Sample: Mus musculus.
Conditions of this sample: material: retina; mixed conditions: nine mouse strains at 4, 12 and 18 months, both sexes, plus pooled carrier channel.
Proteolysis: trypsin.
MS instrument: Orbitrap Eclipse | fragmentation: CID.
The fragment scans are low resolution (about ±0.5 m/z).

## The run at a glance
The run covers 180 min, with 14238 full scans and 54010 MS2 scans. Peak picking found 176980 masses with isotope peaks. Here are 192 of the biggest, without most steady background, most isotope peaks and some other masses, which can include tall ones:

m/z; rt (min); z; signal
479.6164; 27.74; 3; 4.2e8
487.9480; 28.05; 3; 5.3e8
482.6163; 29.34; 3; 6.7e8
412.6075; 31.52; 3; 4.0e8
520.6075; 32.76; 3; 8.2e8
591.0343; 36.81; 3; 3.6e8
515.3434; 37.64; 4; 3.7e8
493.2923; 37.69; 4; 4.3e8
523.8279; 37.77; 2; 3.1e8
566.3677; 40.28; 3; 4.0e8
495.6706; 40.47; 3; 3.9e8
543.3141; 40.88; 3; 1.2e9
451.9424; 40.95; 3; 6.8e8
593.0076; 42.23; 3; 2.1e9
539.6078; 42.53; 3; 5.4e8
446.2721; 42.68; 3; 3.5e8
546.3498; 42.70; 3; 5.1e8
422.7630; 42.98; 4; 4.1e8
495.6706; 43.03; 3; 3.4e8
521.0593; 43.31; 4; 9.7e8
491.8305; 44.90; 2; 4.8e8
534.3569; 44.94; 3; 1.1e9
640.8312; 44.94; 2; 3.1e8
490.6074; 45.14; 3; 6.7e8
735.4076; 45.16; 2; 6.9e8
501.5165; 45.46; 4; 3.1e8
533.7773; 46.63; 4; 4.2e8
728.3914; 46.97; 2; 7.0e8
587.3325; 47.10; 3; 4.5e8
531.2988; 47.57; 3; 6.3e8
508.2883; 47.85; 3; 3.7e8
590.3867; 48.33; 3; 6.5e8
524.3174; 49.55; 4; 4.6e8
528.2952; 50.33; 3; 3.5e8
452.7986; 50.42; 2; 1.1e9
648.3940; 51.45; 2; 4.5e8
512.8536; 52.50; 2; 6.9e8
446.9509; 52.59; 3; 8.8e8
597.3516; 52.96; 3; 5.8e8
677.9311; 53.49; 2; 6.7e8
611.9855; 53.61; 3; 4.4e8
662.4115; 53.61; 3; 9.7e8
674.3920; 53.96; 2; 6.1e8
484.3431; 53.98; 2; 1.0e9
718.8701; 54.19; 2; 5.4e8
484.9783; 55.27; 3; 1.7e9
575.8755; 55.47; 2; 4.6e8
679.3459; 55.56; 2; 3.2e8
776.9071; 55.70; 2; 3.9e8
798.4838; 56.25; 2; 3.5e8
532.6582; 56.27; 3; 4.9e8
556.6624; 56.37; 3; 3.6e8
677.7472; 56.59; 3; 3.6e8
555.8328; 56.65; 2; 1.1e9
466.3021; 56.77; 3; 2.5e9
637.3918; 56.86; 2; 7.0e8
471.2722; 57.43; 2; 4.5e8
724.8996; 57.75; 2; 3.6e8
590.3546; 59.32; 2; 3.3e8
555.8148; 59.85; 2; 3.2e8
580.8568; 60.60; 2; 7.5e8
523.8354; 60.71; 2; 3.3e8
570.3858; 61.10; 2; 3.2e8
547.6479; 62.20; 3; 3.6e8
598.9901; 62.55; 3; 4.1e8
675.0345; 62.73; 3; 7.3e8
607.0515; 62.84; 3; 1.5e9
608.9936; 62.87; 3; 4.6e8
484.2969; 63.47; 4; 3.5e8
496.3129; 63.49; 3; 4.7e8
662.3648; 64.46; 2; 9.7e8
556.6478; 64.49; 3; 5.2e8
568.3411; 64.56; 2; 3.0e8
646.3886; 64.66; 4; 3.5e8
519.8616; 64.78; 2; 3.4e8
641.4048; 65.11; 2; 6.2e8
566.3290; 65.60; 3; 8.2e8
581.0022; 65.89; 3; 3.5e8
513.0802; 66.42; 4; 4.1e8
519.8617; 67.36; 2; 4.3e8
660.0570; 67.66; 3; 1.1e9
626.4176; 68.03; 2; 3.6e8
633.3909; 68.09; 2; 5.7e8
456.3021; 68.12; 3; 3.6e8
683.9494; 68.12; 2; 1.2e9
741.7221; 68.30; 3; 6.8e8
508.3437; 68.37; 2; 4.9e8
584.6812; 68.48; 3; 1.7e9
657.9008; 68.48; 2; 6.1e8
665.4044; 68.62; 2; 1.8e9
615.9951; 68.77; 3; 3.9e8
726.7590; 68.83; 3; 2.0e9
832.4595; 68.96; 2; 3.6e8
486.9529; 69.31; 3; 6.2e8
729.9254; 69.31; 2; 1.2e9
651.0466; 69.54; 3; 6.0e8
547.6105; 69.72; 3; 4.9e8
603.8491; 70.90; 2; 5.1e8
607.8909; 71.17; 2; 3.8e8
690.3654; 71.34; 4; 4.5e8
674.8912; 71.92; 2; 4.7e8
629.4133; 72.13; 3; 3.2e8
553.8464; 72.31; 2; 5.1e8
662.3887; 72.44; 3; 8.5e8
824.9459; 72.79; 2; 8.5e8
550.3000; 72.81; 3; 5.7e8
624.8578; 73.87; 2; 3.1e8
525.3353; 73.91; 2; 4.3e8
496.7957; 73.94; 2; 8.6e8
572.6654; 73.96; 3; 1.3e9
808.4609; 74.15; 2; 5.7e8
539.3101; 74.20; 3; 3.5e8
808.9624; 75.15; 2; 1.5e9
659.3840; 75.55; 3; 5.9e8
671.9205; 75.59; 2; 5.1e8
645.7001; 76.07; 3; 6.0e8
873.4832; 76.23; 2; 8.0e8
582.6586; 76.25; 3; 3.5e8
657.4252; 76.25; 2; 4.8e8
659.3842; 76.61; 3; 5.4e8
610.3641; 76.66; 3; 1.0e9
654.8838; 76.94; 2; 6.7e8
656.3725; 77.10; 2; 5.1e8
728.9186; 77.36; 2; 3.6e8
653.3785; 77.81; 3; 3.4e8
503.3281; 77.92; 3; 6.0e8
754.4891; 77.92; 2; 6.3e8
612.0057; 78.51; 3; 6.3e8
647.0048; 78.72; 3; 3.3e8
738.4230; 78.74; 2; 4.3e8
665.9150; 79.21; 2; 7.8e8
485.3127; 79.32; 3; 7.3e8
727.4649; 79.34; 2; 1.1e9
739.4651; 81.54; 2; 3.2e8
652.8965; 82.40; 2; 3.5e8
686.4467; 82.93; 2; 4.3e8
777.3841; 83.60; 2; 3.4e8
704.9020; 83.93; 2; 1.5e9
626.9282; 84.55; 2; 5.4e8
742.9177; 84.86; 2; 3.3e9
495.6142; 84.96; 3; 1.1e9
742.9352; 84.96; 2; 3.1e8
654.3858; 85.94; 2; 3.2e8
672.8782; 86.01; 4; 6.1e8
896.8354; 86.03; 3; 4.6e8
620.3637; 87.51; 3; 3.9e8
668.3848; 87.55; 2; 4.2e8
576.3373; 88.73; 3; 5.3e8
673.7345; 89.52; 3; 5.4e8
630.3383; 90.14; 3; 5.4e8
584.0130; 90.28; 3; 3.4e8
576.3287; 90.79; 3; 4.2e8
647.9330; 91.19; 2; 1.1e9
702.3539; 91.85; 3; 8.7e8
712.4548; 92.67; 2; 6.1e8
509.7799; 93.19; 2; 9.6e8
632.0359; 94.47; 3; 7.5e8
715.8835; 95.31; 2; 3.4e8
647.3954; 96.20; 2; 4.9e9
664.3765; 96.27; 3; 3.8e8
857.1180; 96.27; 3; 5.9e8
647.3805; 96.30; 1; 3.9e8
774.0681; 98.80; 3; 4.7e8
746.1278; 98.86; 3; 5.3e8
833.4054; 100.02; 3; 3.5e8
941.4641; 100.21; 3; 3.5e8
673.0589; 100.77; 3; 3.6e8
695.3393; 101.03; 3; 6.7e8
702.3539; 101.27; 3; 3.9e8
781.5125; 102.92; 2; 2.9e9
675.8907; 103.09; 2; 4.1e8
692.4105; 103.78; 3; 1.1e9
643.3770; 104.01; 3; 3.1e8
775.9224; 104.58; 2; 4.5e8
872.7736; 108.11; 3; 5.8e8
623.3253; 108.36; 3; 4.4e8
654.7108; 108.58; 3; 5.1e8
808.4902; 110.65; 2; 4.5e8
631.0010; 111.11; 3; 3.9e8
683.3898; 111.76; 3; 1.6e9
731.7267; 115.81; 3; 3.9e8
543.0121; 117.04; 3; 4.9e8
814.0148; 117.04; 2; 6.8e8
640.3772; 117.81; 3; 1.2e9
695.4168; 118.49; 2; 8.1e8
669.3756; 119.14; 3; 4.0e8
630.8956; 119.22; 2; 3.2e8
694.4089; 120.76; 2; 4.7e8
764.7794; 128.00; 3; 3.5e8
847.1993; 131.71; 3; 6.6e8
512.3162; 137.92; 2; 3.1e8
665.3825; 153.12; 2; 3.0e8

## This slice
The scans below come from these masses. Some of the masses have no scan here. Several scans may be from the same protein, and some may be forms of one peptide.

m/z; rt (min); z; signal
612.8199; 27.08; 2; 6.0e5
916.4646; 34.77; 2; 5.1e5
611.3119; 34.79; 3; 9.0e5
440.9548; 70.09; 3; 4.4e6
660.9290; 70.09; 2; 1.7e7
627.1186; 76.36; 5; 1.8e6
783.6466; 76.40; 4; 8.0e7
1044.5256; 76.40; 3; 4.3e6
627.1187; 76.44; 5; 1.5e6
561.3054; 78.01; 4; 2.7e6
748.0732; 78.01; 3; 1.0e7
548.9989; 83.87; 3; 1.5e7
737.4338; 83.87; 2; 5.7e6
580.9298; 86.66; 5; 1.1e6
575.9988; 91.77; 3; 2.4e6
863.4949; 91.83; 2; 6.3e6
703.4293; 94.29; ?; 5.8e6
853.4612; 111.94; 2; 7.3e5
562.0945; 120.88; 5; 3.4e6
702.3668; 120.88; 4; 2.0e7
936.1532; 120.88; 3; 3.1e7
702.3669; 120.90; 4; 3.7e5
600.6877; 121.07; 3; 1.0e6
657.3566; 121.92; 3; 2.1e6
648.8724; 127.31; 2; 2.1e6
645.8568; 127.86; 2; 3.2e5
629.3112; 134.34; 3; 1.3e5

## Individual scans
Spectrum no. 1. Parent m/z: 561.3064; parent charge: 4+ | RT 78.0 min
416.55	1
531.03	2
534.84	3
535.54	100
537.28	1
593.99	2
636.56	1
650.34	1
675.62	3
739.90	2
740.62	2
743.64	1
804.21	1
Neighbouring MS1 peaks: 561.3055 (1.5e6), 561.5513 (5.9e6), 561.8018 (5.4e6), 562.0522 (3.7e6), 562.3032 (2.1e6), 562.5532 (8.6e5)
Top candidate: (+304.21)-MSIQEYELIHQDK(+304.21)
Confidence: 90%
Marked peaks: 593.99 y7++, 675.62 y8++

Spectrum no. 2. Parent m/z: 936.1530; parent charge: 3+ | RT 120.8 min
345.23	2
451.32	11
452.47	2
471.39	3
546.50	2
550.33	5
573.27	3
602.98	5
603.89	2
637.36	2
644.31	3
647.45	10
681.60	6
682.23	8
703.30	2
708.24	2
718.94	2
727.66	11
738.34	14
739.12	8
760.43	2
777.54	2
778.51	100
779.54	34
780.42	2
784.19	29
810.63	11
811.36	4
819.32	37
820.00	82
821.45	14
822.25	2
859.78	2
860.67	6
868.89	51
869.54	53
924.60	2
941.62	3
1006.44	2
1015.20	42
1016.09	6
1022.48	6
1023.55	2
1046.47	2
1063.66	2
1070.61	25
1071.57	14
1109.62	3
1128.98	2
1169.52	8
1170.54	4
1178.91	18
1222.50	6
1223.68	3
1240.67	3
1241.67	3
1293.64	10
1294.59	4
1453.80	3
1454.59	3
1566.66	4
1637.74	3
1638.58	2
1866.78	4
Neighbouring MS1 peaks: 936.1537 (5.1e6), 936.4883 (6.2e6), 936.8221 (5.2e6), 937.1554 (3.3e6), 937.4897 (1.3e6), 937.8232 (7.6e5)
Top candidate: (+304.21)-GC(+57.02)DALNSSLAC(+57.02)LAVEYPMVK(+304.21)
Confidence: 99%
Marked peaks: 451.32 y1, 452.47 y1 iso1, 471.39 y5++, 550.33 y2, 637.36 b3, 647.45 b10++, 681.60 y3, 708.24 b4, 727.66 b11++, 778.51 y4, 779.54 y4 iso1, 784.19 b12++ or y11-H2O++, 810.63 b13-H2O++, 819.32 b13++, 821.45 b5, 868.89 b14++, 941.62 y5, 1015.20 b16++, 1022.48 b7, 1023.55 b7 iso1, 1070.61 y6, 1071.57 y6 iso1, 1109.62 b8, 1169.52 y7 or b19-H2O++, 1178.91 b19++, 1222.50 b9, 1240.67 y8, 1241.67 y8 iso1, 1293.64 b10, 1294.59 b10 iso1, 1453.80 b11, 1566.66 b12, 1637.74 b13, 1638.58 b13 iso1

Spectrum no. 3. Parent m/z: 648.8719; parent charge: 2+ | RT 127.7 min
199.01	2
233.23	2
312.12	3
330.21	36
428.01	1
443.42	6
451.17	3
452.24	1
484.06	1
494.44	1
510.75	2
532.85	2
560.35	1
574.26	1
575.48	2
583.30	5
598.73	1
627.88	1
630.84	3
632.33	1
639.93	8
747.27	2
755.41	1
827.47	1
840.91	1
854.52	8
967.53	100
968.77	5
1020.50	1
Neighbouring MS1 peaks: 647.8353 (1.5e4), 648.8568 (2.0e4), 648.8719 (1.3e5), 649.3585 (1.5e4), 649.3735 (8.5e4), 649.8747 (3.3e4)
Top candidate: (+304.21)-FSTDVLPTL
Confidence: 99%
Marked peaks: 233.23 y2, 312.12 y3-H2O, 330.21 y3, 443.42 y4, 639.93 precursor-H2O++, 755.41 b4, 854.52 b5, 967.53 b6

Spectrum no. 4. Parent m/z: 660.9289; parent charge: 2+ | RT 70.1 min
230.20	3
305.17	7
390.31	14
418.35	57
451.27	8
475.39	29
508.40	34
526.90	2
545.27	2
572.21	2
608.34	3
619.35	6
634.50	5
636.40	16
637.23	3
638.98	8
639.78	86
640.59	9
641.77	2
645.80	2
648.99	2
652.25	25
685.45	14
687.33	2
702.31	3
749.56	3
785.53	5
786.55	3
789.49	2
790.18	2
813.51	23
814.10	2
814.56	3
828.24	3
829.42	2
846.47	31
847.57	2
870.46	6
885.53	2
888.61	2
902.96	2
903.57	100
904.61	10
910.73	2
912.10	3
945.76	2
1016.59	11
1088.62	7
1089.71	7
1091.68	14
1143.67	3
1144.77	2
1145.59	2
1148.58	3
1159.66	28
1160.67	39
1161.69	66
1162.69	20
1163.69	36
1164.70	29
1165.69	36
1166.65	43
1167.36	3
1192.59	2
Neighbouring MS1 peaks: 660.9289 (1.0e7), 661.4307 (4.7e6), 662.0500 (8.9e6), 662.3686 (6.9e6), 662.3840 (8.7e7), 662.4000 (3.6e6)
Top candidate: (+304.21)-LGPLQGK(+304.21)
Confidence: 99%
Marked peaks: 390.31 a1, 418.35 b1, 451.27 y1, 475.39 b2, 508.40 y2, 619.35 y3-NH3, 636.40 y3, 637.23 y3 iso1, 652.25 precursor-H2O++, 685.45 b4, 749.56 y4, 785.53 a5, 813.51 b5, 846.47 y5, 847.57 y5 iso1, 870.46 b6, 885.53 y6-H2O, 903.57 y6, 904.61 y6 iso1

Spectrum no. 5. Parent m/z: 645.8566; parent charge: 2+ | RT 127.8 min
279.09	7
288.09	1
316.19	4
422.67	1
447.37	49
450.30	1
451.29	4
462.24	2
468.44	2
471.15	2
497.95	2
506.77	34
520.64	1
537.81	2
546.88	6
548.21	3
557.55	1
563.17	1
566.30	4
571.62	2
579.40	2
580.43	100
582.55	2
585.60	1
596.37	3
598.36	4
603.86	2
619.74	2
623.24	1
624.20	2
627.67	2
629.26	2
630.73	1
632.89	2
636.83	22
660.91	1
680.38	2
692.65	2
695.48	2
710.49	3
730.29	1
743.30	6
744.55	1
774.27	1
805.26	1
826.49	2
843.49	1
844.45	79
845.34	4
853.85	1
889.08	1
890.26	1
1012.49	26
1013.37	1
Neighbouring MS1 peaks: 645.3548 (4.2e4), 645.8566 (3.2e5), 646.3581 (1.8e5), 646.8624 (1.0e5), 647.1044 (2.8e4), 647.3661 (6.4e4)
Top candidate: (+304.21)-YQFTPAFL
Confidence: 99%
Marked peaks: 279.09 y2, 447.37 y4, 468.44 b1, 548.21 y5, 596.37 b2, 636.83 precursor-H2O++, 743.30 b3, 826.49 b4-H2O, 844.45 b4, 845.34 b4 iso1, 1012.49 b6, 1013.37 b6 iso1

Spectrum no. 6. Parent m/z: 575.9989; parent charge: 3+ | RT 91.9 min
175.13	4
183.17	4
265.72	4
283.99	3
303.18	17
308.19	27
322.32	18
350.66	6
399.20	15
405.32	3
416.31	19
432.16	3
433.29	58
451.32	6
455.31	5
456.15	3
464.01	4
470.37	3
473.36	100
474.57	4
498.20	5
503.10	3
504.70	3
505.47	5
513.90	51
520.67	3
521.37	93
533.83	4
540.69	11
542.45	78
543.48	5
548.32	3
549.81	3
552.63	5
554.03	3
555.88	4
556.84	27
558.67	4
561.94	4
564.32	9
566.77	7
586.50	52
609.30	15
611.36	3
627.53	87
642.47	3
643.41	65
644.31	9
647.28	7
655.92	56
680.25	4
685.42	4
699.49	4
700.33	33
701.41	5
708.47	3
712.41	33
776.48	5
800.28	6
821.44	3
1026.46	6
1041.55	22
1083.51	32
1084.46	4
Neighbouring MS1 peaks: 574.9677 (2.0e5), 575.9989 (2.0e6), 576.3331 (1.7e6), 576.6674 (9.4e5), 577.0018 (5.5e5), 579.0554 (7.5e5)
Top candidate: (+304.21)-QPIGPEDVLGLQR
Confidence: 99%
Marked peaks: 175.13 y1, 303.18 y2, 322.32 b3++, 399.20 y3-NH3, 405.32 a1, 416.31 y3, 433.29 b1, 473.36 y4, 513.90 y9++, 521.37 b7++, 542.45 y10++, 586.50 y5, 627.53 b9++, 643.41 b3, 644.31 b3 iso1, 655.92 b10++, 685.42 y6, 700.33 b4, 701.41 b4 iso1, 712.41 b11++, 776.48 b12++, 1041.55 b7, 1083.51 y10, 1084.46 y10 iso1

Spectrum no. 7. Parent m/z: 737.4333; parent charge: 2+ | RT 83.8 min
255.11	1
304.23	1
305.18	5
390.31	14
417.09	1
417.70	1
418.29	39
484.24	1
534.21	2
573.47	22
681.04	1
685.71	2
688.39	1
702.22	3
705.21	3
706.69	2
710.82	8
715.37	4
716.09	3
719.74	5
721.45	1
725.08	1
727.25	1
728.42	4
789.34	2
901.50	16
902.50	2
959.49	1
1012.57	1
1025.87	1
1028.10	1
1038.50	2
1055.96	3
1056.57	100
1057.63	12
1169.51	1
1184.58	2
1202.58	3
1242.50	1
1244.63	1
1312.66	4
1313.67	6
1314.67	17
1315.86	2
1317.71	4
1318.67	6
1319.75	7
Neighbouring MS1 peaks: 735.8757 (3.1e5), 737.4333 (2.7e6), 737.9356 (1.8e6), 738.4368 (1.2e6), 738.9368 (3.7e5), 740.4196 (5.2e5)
Top candidate: (+304.21)-IPGLTDTTVPR
Confidence: 99%
Marked peaks: 390.31 a1, 418.29 b1, 573.47 y5, 728.42 precursor-H2O++, 901.50 b6, 1056.57 y10, 1057.63 y10 iso1, 1202.58 b9

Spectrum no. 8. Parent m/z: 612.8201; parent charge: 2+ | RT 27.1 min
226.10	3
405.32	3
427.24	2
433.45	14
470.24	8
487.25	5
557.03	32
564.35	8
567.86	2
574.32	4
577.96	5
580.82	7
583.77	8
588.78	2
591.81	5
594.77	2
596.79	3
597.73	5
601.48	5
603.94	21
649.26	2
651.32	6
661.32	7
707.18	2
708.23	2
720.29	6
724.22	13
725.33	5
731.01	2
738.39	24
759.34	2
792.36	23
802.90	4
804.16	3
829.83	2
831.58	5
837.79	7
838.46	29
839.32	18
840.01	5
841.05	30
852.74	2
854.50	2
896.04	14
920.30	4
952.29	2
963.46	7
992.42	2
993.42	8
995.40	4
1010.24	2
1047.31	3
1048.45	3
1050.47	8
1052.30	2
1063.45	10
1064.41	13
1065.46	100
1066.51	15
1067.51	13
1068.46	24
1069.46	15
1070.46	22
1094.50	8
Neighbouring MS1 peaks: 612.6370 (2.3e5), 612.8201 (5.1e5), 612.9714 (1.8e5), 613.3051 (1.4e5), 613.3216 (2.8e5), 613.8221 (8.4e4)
Top candidate: (+304.21)-QMSSPQSR
Confidence: 99%
Marked peaks: 405.32 a1, 433.45 b1, 470.24 y4-NH3, 487.25 y4, 564.35 b2, 574.32 y5, 603.94 precursor-H2O++, 651.32 b3, 661.32 y6, 720.29 b4-H2O, 738.39 b4, 792.36 y7, 963.46 b6, 1050.47 b7

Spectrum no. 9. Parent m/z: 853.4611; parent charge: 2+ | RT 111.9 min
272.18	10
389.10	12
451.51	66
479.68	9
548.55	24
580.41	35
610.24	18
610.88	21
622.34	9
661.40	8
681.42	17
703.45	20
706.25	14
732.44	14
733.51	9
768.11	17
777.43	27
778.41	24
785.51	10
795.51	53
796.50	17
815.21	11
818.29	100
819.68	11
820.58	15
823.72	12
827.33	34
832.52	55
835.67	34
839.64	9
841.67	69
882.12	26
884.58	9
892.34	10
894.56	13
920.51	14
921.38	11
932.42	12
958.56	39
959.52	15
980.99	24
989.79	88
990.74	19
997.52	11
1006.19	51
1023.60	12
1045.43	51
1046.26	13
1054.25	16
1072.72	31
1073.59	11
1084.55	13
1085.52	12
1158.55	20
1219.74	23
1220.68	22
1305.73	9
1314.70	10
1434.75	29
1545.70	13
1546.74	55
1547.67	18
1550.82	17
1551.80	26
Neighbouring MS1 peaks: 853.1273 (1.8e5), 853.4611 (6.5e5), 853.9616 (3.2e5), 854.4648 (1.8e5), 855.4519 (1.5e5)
Top candidate: (+304.21)-STEYFIIFEPR
Confidence: 90%
Marked peaks: 272.18 y2, 622.34 b3, 661.40 y5, 785.51 b4, 932.42 b5, 1045.43 b6, 1046.26 b6 iso1, 1084.55 y8, 1158.55 b7, 1305.73 b8, 1314.70 y10, 1434.75 b9

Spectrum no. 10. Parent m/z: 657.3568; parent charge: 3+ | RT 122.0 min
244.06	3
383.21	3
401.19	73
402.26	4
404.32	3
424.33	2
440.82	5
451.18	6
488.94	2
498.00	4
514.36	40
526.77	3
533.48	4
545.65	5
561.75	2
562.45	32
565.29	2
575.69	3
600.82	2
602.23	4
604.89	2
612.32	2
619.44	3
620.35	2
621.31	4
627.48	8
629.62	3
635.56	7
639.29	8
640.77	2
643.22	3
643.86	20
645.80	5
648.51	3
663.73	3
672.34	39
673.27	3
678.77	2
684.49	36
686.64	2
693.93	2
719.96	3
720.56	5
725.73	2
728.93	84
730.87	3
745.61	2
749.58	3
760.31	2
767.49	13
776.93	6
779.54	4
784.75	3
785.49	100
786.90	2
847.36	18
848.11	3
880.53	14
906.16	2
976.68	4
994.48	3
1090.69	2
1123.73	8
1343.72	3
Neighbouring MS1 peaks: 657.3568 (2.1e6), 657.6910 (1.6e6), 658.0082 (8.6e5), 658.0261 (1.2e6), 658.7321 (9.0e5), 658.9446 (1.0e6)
Top candidate: (+304.21)-VESFLNEYGLLPER
Confidence: 99%
Marked peaks: 383.21 y3-H2O, 401.19 y3, 402.26 y3 iso1, 404.32 b1, 514.36 y4, 533.48 b2, 562.45 b7++, 627.48 y5, 643.86 b8++, 672.34 b9++, 684.49 y6, 728.93 b10++, 749.58 b4-H2O, 767.49 b4, 785.49 b11++, 847.36 y7, 880.53 b5, 994.48 b6, 1090.69 y9, 1123.73 b7, 1343.72 b9

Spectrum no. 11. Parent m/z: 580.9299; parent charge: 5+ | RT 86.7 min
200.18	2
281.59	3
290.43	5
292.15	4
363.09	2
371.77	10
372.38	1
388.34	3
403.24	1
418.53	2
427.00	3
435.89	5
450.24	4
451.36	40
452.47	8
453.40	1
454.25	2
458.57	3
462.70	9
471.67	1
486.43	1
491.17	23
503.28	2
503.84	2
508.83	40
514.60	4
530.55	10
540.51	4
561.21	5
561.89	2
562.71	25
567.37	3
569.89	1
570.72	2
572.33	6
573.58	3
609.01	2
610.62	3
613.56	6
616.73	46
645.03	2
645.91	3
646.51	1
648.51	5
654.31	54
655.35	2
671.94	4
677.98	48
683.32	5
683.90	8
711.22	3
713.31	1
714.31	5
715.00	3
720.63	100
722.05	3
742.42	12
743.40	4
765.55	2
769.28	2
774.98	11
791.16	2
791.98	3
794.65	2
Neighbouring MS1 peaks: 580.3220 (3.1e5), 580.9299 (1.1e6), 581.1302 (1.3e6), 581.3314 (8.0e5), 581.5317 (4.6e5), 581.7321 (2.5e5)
Top candidate: (+304.21)-LHTLEEEK(+304.21)EELAQYQK(+304.21)
Confidence: 98%
Marked peaks: 371.77 y3++, 451.36 y1, 452.47 y1 iso1, 530.55 b8+++, 616.73 b10+++, 654.31 b11+++, 677.98 b12+++, 720.63 b13+++, 742.42 y3, 743.40 y3 iso1, 774.98 b14+++

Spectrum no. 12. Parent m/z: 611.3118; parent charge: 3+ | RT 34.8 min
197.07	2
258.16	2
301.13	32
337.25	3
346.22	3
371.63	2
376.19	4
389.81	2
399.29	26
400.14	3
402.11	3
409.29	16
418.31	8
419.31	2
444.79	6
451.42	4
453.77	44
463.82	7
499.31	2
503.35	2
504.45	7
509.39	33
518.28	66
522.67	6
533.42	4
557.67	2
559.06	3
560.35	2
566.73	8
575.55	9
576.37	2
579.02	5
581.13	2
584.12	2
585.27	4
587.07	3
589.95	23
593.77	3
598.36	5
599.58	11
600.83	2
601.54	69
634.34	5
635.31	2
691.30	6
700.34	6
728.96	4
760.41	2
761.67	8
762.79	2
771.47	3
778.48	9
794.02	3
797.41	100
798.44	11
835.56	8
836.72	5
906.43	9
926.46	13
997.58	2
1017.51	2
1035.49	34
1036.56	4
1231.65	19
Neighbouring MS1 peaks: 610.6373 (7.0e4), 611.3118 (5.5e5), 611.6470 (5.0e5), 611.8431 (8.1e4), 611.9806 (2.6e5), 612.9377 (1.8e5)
Top candidate: (+304.21)-GGGGTGSGAEPVPGASNR
Confidence: 99%
Marked peaks: 301.13 y6++, 376.19 y3, 399.29 y8++, 453.77 b9++, 463.82 y9++, 499.31 y10++, 504.45 y5, 509.39 b10-H2O++, 518.28 b10++, 533.42 b4, 599.58 y13++, 601.54 y6, 634.34 b5, 635.31 b5 iso1, 691.30 b6, 700.34 y7, 728.96 b15++, 760.41 b7-H2O, 778.48 b7, 797.41 y8, 798.44 y8 iso1, 835.56 b8, 836.72 b8 iso1, 906.43 b9, 926.46 y9, 997.58 y10, 1017.51 b10-H2O, 1035.49 b10, 1231.65 b12

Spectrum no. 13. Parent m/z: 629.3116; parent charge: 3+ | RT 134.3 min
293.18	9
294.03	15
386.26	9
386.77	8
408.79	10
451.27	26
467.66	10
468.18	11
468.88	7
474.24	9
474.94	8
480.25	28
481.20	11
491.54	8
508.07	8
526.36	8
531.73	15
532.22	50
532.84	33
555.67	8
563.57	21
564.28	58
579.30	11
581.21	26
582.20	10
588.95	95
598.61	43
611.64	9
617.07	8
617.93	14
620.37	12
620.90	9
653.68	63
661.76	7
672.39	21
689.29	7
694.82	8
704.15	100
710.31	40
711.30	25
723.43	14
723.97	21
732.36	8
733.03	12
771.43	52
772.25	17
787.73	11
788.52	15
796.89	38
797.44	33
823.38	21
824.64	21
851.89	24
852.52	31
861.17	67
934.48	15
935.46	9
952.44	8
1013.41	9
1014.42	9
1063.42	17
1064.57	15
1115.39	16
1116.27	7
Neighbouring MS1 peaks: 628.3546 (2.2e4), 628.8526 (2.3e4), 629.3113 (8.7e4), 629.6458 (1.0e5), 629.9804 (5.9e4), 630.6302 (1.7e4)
Top candidate: (+304.21)-YGFVYELETGEQF
Confidence: 99%
Marked peaks: 294.03 y2, 468.18 b1, 480.25 y4, 481.20 y4 iso1, 532.22 b6++, 581.21 y5, 582.20 y5 iso1, 588.95 b7++, 653.68 b8++, 672.39 b3, 694.82 b9-H2O++, 704.15 b9++, 710.31 y6, 723.43 b10-H2O++, 732.36 b10++, 771.43 b4, 772.25 b4 iso1, 796.89 b11++, 823.38 y7, 851.89 b12-H2O++, 861.17 b12++, 934.48 b5, 935.46 b5 iso1, 952.44 y8, 1115.39 y9, 1116.27 y9 iso1

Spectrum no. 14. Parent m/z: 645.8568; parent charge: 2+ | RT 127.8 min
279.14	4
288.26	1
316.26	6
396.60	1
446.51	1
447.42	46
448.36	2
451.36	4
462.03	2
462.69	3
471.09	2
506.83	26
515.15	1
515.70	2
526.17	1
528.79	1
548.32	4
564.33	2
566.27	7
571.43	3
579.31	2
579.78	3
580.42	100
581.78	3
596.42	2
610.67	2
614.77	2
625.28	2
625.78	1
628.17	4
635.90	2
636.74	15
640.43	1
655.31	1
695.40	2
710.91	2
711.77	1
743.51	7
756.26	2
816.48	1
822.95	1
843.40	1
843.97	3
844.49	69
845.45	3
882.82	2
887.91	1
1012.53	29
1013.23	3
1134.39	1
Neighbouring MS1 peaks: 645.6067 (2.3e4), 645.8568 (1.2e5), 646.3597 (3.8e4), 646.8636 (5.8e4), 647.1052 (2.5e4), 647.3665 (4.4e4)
Same precursor as scan 5 and at about the same time. Shared peaks include that scan's b3, b4, b6, y2, y4 and y5.
Top candidate: (+304.21)-YQFTPAFL
Confidence: 99%
Marked peaks: 279.14 y2, 447.42 y4, 448.36 y4 iso1, 548.32 y5, 579.31 b2-NH3, 636.74 precursor-H2O++, 695.40 y6, 743.51 b3, 844.49 b4, 845.45 b4 iso1, 1012.53 b6

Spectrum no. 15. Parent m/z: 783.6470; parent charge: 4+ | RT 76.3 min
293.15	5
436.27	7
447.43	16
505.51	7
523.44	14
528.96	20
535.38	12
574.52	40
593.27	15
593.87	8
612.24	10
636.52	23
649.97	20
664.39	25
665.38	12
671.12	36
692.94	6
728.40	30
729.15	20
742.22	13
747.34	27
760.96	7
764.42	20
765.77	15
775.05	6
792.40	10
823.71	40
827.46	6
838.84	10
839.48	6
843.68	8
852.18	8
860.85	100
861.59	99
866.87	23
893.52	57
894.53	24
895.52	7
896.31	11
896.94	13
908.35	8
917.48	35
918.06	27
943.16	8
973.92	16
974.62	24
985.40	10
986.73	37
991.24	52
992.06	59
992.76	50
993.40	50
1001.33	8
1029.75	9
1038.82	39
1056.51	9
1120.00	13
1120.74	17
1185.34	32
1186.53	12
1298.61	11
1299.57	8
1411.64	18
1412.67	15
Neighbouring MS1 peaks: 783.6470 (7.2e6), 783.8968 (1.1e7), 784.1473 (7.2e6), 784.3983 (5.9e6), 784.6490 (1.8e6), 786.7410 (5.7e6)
Top candidate: (+304.21)-MSIQEYELIHQDK(+304.21)EDESC(+57.02)LR
Confidence: 99%
Marked peaks: 436.27 b1, 447.43 b5++, 523.44 b2, 528.96 y10+++ or b6++, 535.38 y4, 574.52 y11+++, 612.24 y12+++, 636.52 b3, 649.97 y13+++ or b8++, 664.39 y5, 665.38 y5 iso1, 671.12 y8++, 692.94 y14+++, 728.40 y9++, 742.22 b13+++, 764.42 b4, 775.05 b10++, 792.40 y10++, 823.71 b15+++, 838.84 b11++, 852.18 y11-H2O++, 860.85 y11++, 866.87 b16+++, 893.52 b5, 894.53 b5 iso1, 896.94 b12++, 908.35 y7, 917.48 y12++, 973.92 y13++, 986.73 b19+++, 1029.75 y14-H2O++, 1038.82 y14++, 1056.51 b6, 1120.00 y15++, 1298.61 b8, 1299.57 b8 iso1, 1411.64 b9, 1412.67 b9 iso1

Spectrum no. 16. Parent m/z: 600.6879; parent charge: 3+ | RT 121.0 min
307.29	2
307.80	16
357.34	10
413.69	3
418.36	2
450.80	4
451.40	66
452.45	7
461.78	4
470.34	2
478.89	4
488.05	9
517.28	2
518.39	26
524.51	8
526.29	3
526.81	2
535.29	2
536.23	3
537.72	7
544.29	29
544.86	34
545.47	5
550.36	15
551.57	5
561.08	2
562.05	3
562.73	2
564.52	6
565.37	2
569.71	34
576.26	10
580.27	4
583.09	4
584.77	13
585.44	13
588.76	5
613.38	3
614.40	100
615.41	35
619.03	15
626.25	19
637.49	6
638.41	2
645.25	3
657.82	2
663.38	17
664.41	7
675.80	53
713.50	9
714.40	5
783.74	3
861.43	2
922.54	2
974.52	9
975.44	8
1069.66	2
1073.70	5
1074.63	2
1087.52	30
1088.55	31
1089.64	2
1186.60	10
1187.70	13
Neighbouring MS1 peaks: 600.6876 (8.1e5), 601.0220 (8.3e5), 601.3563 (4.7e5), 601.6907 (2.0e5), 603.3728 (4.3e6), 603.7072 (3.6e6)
Top candidate: FSTDVLPTLLVYK(+304.21)
Confidence: 99%
Marked peaks: 307.80 y2++, 357.34 y3++, 451.40 y1, 452.45 y1 iso1, 470.34 y5++, 478.89 b9-H2O++, 488.05 b9++, 544.29 b10++, 550.36 b5, 569.71 y7++, 614.40 y2, 615.41 y2 iso1, 626.25 y8++, 663.38 b6, 664.41 b6 iso1, 675.80 y9++ or b12++, 713.50 y3, 714.40 y3 iso1, 783.74 y11++, 861.43 b8, 974.52 b9, 1069.66 b10-H2O, 1087.52 b10, 1186.60 b11

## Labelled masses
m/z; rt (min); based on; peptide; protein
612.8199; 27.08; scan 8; (+304.21)-QMSSPQSR; Pdc
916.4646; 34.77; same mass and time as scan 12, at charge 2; (+304.21)-GGGGTGSGAEPVPGASNR; Unc119
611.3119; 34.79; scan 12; (+304.21)-GGGGTGSGAEPVPGASNR; Unc119
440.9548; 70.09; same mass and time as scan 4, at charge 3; (+304.21)-LGPLQGK(+304.21); Unc119
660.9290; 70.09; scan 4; (+304.21)-LGPLQGK(+304.21); Unc119
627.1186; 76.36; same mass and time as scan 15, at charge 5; (+304.21)-MSIQEYELIHQDK(+304.21)EDESC(+57.02)LR; Pdc
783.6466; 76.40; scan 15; (+304.21)-MSIQEYELIHQDK(+304.21)EDESC(+57.02)LR; Pdc
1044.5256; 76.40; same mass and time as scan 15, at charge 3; (+304.21)-MSIQEYELIHQDK(+304.21)EDESC(+57.02)LR; Pdc
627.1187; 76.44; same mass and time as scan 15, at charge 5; (+304.21)-MSIQEYELIHQDK(+304.21)EDESC(+57.02)LR; Pdc
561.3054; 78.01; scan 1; (+304.21)-MSIQEYELIHQDK(+304.21); Pdc
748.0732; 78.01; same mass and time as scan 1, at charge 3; (+304.21)-MSIQEYELIHQDK(+304.21); Pdc
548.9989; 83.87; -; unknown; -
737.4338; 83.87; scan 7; (+304.21)-IPGLTDTTVPR; Rps6
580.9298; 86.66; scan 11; (+304.21)-LHTLEEEK(+304.21)EELAQYQK(+304.21); Smc3
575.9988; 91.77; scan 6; (+304.21)-QPIGPEDVLGLQR; Unc119
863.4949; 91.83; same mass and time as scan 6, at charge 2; (+304.21)-QPIGPEDVLGLQR; Unc119
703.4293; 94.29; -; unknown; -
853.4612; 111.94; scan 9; (+304.21)-STEYFIIFEPR; Smchd1
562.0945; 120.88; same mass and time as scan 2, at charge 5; (+304.21)-GC(+57.02)DALNSSLAC(+57.02)LAVEYPMVK(+304.21); Pdc
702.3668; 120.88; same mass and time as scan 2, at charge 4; (+304.21)-GC(+57.02)DALNSSLAC(+57.02)LAVEYPMVK(+304.21); Pdc
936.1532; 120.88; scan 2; (+304.21)-GC(+57.02)DALNSSLAC(+57.02)LAVEYPMVK(+304.21); Pdc
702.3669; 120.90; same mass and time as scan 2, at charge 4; (+304.21)-GC(+57.02)DALNSSLAC(+57.02)LAVEYPMVK(+304.21); Pdc
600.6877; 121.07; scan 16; FSTDVLPTLLVYK(+304.21); Pdc
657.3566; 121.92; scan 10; (+304.21)-VESFLNEYGLLPER; Pdc
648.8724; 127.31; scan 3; (+304.21)-FSTDVLPTL; Pdc
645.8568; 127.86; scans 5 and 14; (+304.21)-YQFTPAFL; Unc119 (or a close relative)
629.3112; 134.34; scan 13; (+304.21)-YGFVYELETGEQF; Pdc

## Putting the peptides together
- Scans 1, 2, 3, 8, 10, 13, 15 and 16: 8 peptides of Phosducin (Pdc, Q9QW08). These scans cover residues 52-59, 70-89, 109-121, 145-164, 179-191 and 215-228 of its 244 residues.
- Scans 4, 5, 6, 12 and 14: 4 peptides of Protein unc-119 homolog A (Unc119, Q9Z2R6). These scans cover residues 6-23, 51-70 and 131-138 of its 240 residues. 1 of the peptides could also come from a close relative.